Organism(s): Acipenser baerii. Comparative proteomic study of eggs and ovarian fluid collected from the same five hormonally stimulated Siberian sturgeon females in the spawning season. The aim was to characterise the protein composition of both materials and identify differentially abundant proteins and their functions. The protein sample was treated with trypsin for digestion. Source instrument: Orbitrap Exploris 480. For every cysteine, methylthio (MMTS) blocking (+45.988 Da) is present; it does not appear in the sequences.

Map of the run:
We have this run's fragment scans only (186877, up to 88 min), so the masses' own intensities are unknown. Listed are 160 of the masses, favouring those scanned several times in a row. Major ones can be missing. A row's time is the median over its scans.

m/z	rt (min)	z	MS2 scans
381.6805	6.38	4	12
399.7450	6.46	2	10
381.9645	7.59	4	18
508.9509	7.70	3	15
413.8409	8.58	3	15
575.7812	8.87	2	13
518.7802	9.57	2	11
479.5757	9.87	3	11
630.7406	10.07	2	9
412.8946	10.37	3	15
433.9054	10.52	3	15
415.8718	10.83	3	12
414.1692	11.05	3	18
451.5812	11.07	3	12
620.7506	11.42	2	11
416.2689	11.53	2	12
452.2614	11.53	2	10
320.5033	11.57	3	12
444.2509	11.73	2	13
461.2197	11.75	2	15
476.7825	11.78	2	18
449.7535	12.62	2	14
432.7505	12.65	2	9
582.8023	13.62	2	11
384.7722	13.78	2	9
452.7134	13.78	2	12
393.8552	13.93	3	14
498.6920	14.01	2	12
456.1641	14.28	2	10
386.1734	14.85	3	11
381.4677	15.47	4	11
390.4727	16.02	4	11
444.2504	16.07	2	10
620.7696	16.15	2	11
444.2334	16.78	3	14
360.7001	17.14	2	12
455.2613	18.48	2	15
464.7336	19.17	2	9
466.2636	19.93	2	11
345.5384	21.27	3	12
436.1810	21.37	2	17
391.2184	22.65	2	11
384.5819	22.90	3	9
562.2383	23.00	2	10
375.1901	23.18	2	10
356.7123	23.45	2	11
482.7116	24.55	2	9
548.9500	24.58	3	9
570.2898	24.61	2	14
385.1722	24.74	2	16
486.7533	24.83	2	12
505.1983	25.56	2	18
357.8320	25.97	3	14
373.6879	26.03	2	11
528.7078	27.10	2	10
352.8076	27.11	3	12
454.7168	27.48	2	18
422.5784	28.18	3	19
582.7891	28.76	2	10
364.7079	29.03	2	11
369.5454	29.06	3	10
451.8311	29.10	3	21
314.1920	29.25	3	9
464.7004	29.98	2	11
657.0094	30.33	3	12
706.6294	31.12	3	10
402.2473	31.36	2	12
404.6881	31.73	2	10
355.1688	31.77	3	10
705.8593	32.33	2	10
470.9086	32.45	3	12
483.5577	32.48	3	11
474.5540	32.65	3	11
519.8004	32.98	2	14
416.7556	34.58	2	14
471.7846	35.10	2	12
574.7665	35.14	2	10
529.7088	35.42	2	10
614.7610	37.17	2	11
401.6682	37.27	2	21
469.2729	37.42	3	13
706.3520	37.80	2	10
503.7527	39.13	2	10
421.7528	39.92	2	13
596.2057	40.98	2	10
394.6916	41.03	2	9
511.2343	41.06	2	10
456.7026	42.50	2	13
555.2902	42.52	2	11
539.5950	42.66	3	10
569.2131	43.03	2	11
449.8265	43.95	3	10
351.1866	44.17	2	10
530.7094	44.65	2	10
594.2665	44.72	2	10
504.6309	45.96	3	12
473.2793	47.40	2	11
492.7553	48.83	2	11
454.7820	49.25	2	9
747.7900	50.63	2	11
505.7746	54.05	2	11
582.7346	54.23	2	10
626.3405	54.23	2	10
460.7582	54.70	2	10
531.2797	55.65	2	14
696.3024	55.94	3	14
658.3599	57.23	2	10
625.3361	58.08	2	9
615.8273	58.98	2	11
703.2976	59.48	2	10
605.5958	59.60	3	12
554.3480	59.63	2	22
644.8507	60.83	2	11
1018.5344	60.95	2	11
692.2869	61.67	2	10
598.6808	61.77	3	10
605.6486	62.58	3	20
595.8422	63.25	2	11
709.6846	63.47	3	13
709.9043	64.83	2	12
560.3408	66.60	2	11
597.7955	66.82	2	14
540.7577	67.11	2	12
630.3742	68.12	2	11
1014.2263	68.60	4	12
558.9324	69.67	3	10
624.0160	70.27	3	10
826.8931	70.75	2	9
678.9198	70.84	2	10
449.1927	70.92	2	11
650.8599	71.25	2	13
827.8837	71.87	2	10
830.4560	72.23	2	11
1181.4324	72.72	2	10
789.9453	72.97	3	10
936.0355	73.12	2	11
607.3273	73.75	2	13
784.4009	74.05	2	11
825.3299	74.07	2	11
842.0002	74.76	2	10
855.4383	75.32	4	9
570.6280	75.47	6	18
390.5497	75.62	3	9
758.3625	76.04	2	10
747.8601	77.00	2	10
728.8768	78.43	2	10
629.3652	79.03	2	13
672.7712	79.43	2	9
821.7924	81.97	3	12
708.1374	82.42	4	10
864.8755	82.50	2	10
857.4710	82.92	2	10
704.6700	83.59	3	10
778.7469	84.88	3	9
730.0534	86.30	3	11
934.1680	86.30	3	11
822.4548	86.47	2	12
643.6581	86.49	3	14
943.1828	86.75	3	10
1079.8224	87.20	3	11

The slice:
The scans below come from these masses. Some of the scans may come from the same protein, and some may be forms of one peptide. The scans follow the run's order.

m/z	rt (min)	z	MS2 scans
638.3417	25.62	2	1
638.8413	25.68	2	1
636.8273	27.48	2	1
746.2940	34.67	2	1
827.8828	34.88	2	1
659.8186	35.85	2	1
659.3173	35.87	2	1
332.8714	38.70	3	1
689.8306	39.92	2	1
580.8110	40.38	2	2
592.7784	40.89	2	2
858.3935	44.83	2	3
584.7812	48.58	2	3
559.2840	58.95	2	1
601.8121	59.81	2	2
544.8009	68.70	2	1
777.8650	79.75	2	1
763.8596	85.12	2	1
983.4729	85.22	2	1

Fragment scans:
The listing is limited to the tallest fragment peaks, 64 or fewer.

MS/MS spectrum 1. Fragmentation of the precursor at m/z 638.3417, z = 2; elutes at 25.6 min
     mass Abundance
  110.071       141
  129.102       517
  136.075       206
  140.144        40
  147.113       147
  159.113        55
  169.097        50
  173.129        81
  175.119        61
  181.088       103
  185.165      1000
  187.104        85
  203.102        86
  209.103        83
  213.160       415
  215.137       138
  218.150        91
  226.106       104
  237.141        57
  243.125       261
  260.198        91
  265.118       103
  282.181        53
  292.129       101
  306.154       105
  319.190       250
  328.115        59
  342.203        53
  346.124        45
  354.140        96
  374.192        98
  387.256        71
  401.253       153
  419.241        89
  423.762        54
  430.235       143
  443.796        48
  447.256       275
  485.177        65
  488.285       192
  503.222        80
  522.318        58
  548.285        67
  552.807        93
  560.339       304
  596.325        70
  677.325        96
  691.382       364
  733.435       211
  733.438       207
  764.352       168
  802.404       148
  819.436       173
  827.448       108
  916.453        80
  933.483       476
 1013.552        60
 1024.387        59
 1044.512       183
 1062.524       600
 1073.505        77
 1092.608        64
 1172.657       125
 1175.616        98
Plausible peptides: {"VLENQMIQTAK selected as M+1": "99%"}
What each peak is: 185.165 is a2; 1062.524 is y9; 129.102 is y1-H2O; 933.483 is y8; 213.160 is b2; 691.382 is y6; 560.339 is y5; 447.256 is y4; 1044.512 is y9-H2O; 819.436 is y7; 147.113 is y1; 1175.616 is y10; 218.150 is y2; 916.453 is y8-NH3; 342.203 is b3

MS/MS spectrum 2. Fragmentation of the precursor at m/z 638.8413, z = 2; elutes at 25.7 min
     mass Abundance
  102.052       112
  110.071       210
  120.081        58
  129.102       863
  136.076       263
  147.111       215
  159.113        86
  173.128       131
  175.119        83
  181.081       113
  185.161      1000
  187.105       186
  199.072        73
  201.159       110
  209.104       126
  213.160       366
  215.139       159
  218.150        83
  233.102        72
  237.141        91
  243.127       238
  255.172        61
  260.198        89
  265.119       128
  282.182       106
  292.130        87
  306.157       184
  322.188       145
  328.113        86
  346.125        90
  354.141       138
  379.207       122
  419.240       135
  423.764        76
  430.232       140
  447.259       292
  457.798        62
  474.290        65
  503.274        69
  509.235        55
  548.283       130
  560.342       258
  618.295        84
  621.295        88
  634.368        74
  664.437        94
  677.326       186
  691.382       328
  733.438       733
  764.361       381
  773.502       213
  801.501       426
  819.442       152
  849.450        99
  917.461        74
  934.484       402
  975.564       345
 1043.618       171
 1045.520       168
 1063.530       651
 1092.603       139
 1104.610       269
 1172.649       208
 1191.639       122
Plausible peptides: {"VLEN[+0.9840]QMIQTAK selected as M+1": "70%", "VLENQMIQTAK selected as M+2": "20%"}
Either deamidation, or the instrument picked a heavier isotope.
What each peak is (first sequence): 129.102 is y1-H2O; 1063.530 is y9; 934.484 is y8; 213.160 is b2; 691.382 is y6; 447.259 is y4; 560.342 is y5; 147.111 is y1; 819.442 is y7; 430.232 is y4-NH3; 218.150 is y2

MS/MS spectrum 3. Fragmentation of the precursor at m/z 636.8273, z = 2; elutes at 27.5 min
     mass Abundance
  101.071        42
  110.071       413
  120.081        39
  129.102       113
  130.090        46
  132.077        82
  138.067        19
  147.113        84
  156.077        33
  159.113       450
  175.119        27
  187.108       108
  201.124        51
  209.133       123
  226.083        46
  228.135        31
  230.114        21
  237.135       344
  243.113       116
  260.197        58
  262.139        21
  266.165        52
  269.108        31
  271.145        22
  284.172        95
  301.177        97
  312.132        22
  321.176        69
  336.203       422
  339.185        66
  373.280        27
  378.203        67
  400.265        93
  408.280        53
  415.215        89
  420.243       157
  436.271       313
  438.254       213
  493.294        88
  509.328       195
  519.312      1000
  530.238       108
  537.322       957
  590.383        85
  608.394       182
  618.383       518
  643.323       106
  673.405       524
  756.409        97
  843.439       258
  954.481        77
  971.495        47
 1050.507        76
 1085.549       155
Plausible peptides: {"SVNQSLLDMHK selected as M+1": "99%"}
What each peak is: 159.113 is a2; 110.071 is H immonium; 843.439 is y7; 1085.549 is y9; 129.102 is y1-H2O; 187.108 is b2; 530.238 is y4; 643.323 is y5; 756.409 is y6; 284.172 is y2; 415.215 is y3; 147.113 is y1; 971.495 is y8; 101.071 is Q immonium

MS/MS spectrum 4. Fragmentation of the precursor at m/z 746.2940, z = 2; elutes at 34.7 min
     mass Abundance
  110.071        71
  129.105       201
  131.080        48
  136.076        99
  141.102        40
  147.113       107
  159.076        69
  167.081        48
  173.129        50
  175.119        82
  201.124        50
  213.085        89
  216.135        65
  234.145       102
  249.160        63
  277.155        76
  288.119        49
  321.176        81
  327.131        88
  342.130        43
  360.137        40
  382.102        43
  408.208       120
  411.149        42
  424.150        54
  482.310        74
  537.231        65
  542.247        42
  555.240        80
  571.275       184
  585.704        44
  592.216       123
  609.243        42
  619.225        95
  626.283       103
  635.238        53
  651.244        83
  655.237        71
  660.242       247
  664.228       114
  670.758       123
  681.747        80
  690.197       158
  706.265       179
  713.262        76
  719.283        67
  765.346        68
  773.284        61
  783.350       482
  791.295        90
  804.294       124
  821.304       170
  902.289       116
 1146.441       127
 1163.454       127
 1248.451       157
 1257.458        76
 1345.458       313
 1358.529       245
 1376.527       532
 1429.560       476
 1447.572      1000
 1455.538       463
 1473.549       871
Plausible peptides: no confident match

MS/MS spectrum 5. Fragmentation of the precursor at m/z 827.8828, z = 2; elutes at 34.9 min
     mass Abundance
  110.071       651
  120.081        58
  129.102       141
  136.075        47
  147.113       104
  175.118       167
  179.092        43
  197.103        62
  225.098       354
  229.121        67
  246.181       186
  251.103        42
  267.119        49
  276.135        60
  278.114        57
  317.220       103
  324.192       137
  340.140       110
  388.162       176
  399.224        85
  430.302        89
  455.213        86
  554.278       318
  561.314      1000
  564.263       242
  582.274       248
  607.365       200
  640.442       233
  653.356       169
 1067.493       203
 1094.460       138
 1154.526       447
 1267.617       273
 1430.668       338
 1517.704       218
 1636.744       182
Plausible peptides: {"HSYLSGGYNDPAAFR": "99%"}
What each peak is: 561.314 is y5; 110.071 is H immonium; 1154.526 is y11; 225.098 is b2; 1430.668 is y13; 1267.617 is y12; 1517.704 is y14; 1067.493 is y10; 388.162 is b3; 175.118 is y1; 1094.460 is b10; 197.103 is a2; 120.081 is F immonium; 278.114 is YN internal; 136.075 is Y immonium; 251.103 is SY internal

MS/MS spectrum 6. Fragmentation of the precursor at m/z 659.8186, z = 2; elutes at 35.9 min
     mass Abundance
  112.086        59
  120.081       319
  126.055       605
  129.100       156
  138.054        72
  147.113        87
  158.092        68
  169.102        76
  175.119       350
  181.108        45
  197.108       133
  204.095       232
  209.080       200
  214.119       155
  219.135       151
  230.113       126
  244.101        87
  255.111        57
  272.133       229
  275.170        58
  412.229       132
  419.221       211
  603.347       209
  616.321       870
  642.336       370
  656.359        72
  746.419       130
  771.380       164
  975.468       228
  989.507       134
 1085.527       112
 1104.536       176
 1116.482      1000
Plausible peptides: {"VNEGFDLMHAGK selected as M+1": "99%"}
What each peak is: 120.081 is F immonium; 975.468 is y9; 771.380 is y7; 129.100 is y1-H2O; 214.119 is b2; 412.229 is y4; 147.113 is y1; 656.359 is y6; 275.170 is y3

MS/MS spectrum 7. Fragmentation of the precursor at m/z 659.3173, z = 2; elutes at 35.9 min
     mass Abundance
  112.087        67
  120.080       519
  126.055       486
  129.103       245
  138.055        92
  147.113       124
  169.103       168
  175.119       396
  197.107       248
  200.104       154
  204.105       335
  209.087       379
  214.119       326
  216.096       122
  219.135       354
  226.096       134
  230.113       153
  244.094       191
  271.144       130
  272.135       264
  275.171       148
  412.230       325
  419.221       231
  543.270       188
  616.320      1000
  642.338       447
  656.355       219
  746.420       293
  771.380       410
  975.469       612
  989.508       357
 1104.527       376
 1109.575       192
Plausible peptides: {"VNEGFDLMHAGK": "99%"}
What each peak is: 975.469 is y9; 120.080 is F immonium; 771.380 is y7; 214.119 is b2; 412.230 is y4; 129.103 is y1-H2O; 656.355 is y6; 543.270 is y5; 275.171 is y3; 147.113 is y1

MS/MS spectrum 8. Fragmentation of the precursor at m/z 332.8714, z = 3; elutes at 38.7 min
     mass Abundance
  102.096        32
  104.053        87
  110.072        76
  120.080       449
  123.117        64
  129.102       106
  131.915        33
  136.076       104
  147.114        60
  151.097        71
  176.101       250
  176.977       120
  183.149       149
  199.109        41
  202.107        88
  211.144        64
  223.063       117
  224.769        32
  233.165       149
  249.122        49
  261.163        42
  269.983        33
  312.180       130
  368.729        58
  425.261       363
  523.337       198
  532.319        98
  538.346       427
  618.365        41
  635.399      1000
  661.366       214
Plausible peptides: {"IFTPLLHR": "99%"}
What each peak is: 635.399 is y5; 120.080 is F immonium; 538.346 is y4; 425.261 is y3; 183.149 is PL-CO internal; 233.165 is a2; 312.180 is y2; 110.072 is H immonium; 211.144 is PL internal; 368.729 is y6²⁺; 249.122 is FT internal; 261.163 is b2; 618.365 is y5-NH3; 199.109 is TP internal

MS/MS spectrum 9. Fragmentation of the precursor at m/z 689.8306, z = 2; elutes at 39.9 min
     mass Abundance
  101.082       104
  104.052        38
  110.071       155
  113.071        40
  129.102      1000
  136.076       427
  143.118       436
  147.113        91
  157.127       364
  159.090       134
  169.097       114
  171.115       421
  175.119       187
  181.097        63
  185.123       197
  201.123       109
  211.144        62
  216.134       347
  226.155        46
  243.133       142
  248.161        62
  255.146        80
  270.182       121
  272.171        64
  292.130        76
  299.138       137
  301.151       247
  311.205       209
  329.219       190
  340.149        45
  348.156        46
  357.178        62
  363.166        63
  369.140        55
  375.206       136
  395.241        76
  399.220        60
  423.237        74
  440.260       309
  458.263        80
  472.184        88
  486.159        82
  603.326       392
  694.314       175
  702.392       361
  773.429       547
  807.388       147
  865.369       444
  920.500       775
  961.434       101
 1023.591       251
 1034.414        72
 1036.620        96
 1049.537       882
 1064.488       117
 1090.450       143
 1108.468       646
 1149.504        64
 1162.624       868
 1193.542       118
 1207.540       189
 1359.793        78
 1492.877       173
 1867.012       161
Plausible peptides: {"ALEEQLDAEMTK selected as M+1": "75%"}
What each peak is: 129.102 is y1-H2O; 694.314 is y6; 807.388 is y7; 1193.542 is y10; 1064.488 is y9; 147.113 is y1; 248.161 is y2; 104.052 is M immonium

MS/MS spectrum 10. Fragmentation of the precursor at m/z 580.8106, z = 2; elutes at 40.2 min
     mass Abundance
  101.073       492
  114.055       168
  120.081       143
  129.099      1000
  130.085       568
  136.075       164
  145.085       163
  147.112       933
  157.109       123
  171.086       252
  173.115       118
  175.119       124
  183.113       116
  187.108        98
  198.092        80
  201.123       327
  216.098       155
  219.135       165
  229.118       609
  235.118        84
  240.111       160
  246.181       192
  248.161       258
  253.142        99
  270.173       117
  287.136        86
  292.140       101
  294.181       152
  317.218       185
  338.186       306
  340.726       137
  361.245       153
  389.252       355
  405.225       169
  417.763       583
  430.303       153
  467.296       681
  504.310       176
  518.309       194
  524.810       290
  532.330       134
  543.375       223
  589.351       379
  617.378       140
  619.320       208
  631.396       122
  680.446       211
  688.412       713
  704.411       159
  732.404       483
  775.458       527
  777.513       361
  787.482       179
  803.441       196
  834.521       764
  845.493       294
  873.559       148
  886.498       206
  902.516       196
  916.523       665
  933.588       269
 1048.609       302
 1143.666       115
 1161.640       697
Plausible peptides: {"[+42.0106]-AGSQSVDIITK": "99%"}
What each peak is: 147.112 is y1; 130.085 is y1-NH3; 775.458 is y7; 589.351 is y5; 248.161 is y2; 886.498 is y8-NH3; 114.055 is b1; 361.245 is y3

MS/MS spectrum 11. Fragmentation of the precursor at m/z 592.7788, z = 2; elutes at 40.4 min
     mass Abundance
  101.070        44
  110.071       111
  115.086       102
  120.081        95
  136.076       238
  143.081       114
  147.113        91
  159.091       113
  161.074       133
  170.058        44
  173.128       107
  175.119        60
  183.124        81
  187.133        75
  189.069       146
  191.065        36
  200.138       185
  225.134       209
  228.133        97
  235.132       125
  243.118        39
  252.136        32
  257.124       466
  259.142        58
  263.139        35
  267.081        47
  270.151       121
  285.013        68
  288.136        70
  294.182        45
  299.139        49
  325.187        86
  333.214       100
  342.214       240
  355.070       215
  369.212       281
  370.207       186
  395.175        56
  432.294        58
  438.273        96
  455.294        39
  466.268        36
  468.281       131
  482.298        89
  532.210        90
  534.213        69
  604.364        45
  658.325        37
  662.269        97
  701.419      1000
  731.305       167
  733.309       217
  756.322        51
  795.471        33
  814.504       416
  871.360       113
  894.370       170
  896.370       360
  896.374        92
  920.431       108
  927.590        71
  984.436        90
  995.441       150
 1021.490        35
Plausible peptides: {"VTLDDAFM[+15.9949]EK": "90%"}
What each peak is: 871.360 is y7; 920.431 is y8-CH4SO; 173.128 is a2; 120.081 is F immonium; 147.113 is y1; 984.436 is y8; 756.322 is y6; 1021.490 is y9-CH4SO

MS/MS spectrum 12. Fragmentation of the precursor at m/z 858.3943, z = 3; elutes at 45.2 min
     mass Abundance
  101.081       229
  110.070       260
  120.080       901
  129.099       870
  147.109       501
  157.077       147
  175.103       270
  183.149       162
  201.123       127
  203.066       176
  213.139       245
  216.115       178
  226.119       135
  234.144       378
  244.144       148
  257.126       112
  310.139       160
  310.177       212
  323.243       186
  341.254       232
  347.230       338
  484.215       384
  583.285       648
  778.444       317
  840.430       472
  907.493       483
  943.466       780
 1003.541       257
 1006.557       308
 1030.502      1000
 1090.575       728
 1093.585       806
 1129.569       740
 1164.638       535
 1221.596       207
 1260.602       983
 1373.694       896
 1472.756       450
Plausible peptides: no confident match

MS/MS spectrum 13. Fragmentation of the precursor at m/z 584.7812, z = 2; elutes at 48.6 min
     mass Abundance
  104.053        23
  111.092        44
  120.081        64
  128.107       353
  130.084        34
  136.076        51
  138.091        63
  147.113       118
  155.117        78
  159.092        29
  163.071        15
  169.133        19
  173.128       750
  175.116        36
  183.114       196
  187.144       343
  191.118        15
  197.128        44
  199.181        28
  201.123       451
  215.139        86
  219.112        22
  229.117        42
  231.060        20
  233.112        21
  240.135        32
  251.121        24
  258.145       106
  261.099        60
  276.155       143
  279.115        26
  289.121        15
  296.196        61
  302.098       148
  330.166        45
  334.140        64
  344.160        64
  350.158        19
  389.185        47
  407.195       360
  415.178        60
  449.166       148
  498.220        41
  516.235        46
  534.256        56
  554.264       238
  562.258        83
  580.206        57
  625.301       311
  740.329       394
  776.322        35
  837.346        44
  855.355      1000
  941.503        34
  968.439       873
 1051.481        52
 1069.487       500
Compared with scan 11, this peptide measures about 16.00 Da lighter. Recurring here: that scan's y1. Shifted by that mass: that scan's y6 to 740.329, y7 to 855.355, y8 to 968.439.
Plausible peptides: {"VTLDDAFMEK": "99%"}
What each peak is: 855.355 is y7; 968.439 is y8; 173.128 is a2; 1069.487 is y9; 201.123 is b2; 740.329 is y6; 407.195 is y3; 187.144 is TL-CO internal; 625.301 is y5; 554.264 is y4; 183.114 is b2-H2O; 449.166 is DDAF internal; 302.098 is DDA internal; 276.155 is y2; 147.113 is y1; 258.145 is y2-H2O; 215.139 is TL internal; 120.081 is F immonium; 334.140 is DAF internal; 296.196 is b3-H2O; 1051.481 is y9-H2O; 389.185 is y3-H2O; 330.166 is TLD internal; 837.346 is y7-H2O; 197.128 is TL-H2O internal; 229.117 is LD internal; 279.115 is FM internal; 251.121 is FM-CO internal; 104.053 is M immonium; 219.112 is AF internal; 231.060 is DD internal; 191.118 is AF-CO internal

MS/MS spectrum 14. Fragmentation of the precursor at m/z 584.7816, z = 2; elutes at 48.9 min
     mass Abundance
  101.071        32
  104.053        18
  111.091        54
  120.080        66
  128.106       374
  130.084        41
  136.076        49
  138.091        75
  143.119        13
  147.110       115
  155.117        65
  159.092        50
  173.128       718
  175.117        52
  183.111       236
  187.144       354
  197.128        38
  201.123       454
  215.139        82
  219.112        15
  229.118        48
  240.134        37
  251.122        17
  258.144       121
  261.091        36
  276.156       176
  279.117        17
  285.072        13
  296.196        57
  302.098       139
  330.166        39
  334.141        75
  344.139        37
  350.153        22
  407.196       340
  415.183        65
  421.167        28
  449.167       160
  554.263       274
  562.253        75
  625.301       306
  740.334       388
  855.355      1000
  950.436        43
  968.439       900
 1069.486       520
Same precursor as scan 13 and at about the same time. The peaks in common include that scan's y2, y3, y4, y5, y6, y7, y8 and y9.
Plausible peptides: {"VTLDDAFMEK": "99%"}
What each peak is: 855.355 is y7; 968.439 is y8; 173.128 is a2; 1069.486 is y9; 201.123 is b2; 740.334 is y6; 187.144 is TL-CO internal; 407.196 is y3; 625.301 is y5; 554.263 is y4; 183.111 is b2-H2O; 276.156 is y2; 449.167 is DDAF internal; 302.098 is DDA internal; 258.144 is y2-H2O; 147.110 is y1; 215.139 is TL internal; 334.141 is DAF internal; 120.080 is F immonium; 415.183 is LDDA internal; 296.196 is b3-H2O; 229.118 is LD internal; 950.436 is y8-H2O; 130.084 is y1-NH3; 330.166 is TLD internal; 197.128 is TL-H2O internal; 261.091 is ME internal; 350.153 is AFM internal; 104.053 is M immonium; 251.122 is FM-CO internal; 279.117 is FM internal; 219.112 is AF internal

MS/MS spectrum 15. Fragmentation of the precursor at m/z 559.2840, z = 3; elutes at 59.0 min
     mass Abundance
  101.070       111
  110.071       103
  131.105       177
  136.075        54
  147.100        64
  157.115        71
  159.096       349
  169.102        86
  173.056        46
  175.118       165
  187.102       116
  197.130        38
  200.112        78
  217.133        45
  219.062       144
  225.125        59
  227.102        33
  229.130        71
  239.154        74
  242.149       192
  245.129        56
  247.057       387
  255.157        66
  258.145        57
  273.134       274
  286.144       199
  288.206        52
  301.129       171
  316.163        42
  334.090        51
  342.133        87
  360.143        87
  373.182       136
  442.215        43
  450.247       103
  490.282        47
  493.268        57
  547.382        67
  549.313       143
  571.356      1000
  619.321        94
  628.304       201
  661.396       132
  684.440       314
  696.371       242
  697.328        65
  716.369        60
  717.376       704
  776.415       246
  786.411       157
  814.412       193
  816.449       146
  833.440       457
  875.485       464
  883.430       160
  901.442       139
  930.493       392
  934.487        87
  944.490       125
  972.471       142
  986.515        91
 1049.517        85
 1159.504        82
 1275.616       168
Plausible peptides: {"DGLLPEDTHFVGFAR selected as M+2": "99%"}
What each peak is: 833.440 is y7; 696.371 is y6; 286.144 is b3; 1275.616 is y11; 175.118 is y1; 549.313 is y5; 110.071 is H immonium; 450.247 is y4; 934.487 is y8; 1049.517 is y9; 229.130 is y2-NH3; 258.145 is a3; 173.056 is b2

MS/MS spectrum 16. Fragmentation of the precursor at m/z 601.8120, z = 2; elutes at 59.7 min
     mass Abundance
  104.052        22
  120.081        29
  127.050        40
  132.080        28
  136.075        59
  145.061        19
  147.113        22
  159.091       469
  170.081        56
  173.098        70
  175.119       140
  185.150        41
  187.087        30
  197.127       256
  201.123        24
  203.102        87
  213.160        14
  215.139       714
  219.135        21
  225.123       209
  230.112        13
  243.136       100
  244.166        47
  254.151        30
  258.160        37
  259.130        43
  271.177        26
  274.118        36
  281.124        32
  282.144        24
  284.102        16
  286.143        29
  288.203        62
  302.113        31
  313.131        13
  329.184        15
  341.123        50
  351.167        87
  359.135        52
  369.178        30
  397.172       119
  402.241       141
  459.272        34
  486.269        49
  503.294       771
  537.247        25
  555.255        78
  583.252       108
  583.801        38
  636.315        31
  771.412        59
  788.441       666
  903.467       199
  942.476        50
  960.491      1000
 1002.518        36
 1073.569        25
Plausible peptides: {"ELGDWVTNLR": "99%"}
What each peak is: 960.491 is y8; 503.294 is y4; 215.139 is a2; 788.441 is y6; 159.091 is W immonium; 225.123 is b2-H2O; 903.467 is y7; 402.241 is y3; 175.119 is y1; 397.172 is b4-H2O; 583.252 is b5-H2O; 243.136 is b2; 288.203 is y2; 771.412 is y6-NH3; 359.135 is GDW internal; 942.476 is y8-H2O; 486.269 is y4-NH3; 274.118 is DW-CO internal; 302.113 is DW internal; 271.177 is y2-NH3; 1073.569 is y9; 282.144 is b3-H2O; 201.123 is VT internal; 329.184 is TNL internal

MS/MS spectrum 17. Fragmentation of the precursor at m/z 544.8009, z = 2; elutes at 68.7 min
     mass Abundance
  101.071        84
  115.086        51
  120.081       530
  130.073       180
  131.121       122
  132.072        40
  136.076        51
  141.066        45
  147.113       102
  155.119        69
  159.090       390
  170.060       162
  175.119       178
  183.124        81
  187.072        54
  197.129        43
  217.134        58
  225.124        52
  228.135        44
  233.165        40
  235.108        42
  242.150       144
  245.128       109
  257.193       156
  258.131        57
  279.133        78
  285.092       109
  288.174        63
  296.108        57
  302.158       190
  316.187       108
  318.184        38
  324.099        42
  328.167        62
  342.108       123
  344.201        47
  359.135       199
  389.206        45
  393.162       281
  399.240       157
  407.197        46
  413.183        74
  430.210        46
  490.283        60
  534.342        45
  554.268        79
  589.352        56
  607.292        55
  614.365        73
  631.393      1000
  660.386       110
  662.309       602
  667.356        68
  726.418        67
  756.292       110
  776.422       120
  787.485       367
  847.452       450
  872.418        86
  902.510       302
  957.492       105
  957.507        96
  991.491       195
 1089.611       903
Plausible peptides: {"WDGVPFVLR": "90%"}
What each peak is: 631.393 is y5; 120.081 is F immonium; 159.090 is W immonium; 787.485 is y7; 902.510 is y8; 359.135 is b3; 175.119 is y1; 614.365 is y5-NH3; 534.342 is y4

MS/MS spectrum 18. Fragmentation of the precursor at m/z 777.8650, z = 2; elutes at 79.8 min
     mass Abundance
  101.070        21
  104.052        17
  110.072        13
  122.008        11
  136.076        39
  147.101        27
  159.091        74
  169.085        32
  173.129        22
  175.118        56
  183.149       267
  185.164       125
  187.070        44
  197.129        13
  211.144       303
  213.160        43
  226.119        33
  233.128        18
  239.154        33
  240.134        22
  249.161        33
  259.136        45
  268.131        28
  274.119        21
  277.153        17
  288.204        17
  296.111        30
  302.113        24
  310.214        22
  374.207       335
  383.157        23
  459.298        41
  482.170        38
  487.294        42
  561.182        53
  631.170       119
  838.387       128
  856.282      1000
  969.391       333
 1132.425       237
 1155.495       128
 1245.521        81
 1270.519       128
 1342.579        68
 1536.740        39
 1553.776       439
Plausible peptides: {"VIPLYIPQCGECK": "99%"}
What each peak is: 856.282 is y7; 374.207 is PLY internal; 1132.425 is y9; 185.164 is a2; 631.170 is y5; 1245.521 is y10; 1342.579 is y11; 561.182 is PQCGE internal; 213.160 is b2; 487.294 is IPLY internal; 136.076 is Y immonium; 482.170 is y4; 296.111 is y2; 310.214 is b3; 101.070 is Q immonium

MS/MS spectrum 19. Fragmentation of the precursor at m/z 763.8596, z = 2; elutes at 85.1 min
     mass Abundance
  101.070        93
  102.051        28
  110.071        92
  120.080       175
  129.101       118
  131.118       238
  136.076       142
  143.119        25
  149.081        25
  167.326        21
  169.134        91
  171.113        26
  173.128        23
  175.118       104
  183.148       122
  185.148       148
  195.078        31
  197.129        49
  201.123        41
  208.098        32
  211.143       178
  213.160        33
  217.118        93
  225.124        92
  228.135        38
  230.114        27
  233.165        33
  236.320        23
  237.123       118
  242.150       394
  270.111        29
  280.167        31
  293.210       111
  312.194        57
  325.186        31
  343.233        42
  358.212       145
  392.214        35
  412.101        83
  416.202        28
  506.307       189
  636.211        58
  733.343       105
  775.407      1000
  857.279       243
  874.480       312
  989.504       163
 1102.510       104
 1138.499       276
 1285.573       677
Plausible peptides: {"LQFCDVPGDIFAR": "99%"}
What each peak is: 775.407 is y7; 1285.573 is y11; 242.150 is b2; 874.480 is y8; 1138.499 is y10; 506.307 is y4; 120.080 is F immonium; 989.504 is y9; 175.118 is y1; 101.070 is Q immonium; 225.124 is b2-NH3; 169.134 is VP-CO internal; 412.101 is FCD internal; 636.211 is b5-NH3; 197.129 is VP internal

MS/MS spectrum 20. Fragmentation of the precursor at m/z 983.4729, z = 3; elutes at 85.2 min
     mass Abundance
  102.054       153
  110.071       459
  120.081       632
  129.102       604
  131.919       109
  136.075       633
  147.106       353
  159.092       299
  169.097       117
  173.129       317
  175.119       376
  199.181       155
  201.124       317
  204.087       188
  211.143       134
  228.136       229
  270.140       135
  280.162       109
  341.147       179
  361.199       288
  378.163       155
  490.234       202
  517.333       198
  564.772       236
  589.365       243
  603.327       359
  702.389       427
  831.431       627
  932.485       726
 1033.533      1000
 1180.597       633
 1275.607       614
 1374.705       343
Plausible peptides: {"TKDYVVGFNDLGNTDEFTTEVLEWR": "90%"}
What each peak is: 1033.533 is y8; 932.485 is y7; 136.075 is Y immonium; 1180.597 is y9; 120.081 is F immonium; 831.431 is y6; 702.389 is y5; 175.119 is y1; 603.327 is y4; 159.092 is W immonium; 361.199 is y2; 490.234 is y3; 378.163 is DYV internal; 102.054 is E immonium

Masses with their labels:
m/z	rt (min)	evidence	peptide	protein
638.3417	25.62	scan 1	VLENQMIQTAK selected as M+1	Txndc9
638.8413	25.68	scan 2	VLEN[+0.9840]QMIQTAK selected as M+1 (uncertain)	Txndc9
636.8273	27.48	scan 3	SVNQSLLDMHK selected as M+1	Ferritin (A0A444U4E3)
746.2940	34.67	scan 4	not assigned	-
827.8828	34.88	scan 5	HSYLSGGYNDPAAFR	G6PD
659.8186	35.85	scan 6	VNEGFDLMHAGK selected as M+1	S-(hydroxymethyl)glutathione dehydrogenase (A0AAD8LSN6)
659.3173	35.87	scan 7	VNEGFDLMHAGK	S-(hydroxymethyl)glutathione dehydrogenase (A0AAD8LSN6)
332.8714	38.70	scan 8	IFTPLLHR	G6PD
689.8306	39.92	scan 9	ALEEQLDAEMTK selected as M+1 (uncertain)	Txndc9, if the peptide is right
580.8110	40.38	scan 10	[+42.0106]-AGSQSVDIITK	Txndc9
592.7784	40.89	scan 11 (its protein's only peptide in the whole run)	VTLDDAFM[+15.9949]EK	pkm (rests on one peptide)
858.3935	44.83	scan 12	not assigned	-
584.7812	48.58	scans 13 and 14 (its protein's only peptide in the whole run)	VTLDDAFMEK	pkm (rests on one peptide)
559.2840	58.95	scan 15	DGLLPEDTHFVGFAR selected as M+2	G6PD
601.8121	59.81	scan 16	ELGDWVTNLR	Ferritin (A0A444U4E3)
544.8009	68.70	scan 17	WDGVPFVLR	G6PD
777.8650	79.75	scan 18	VIPLYIPQCGECK	S-(hydroxymethyl)glutathione dehydrogenase (A0AAD8LSN6)
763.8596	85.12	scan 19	LQFCDVPGDIFAR	G6PD
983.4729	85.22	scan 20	TKDYVVGFNDLGNTDEFTTEVLEWR	Txndc9

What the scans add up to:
- Scans 1, 2, 10 and 20: 3 peptides of Thioredoxin domain-containing protein 9 (Txndc9, A0AAD8DCI7, Acipenser oxyrinchus). These scans cover residues 2-23 and 154-178 of its 226 residues. Scan 9 may belong here too.
- Scans 3 and 16: 2 peptides of Ferritin (EOD39_8214, A0A444U4E3, Acipenser ruthenus). These scans cover residues 168-178 and 206-215 of its 239 residues.
- Scans 5, 8, 15, 17 and 19: 5 peptides of Glucose-6-phosphate 1-dehydrogenase (G6PD, Q76BD6, Acipenser baerii). These scans cover residues 15-29, 62-76, 306-314, 328-340 and 421-428 of its 472 residues.
- Scans 6, 7 and 18: 2 peptides of S-(hydroxymethyl)glutathione dehydrogenase (AOXY_G2608, A0AAD8LSN6, Acipenser oxyrinchus). These scans cover residues 91-103 and 357-368 of its 376 residues.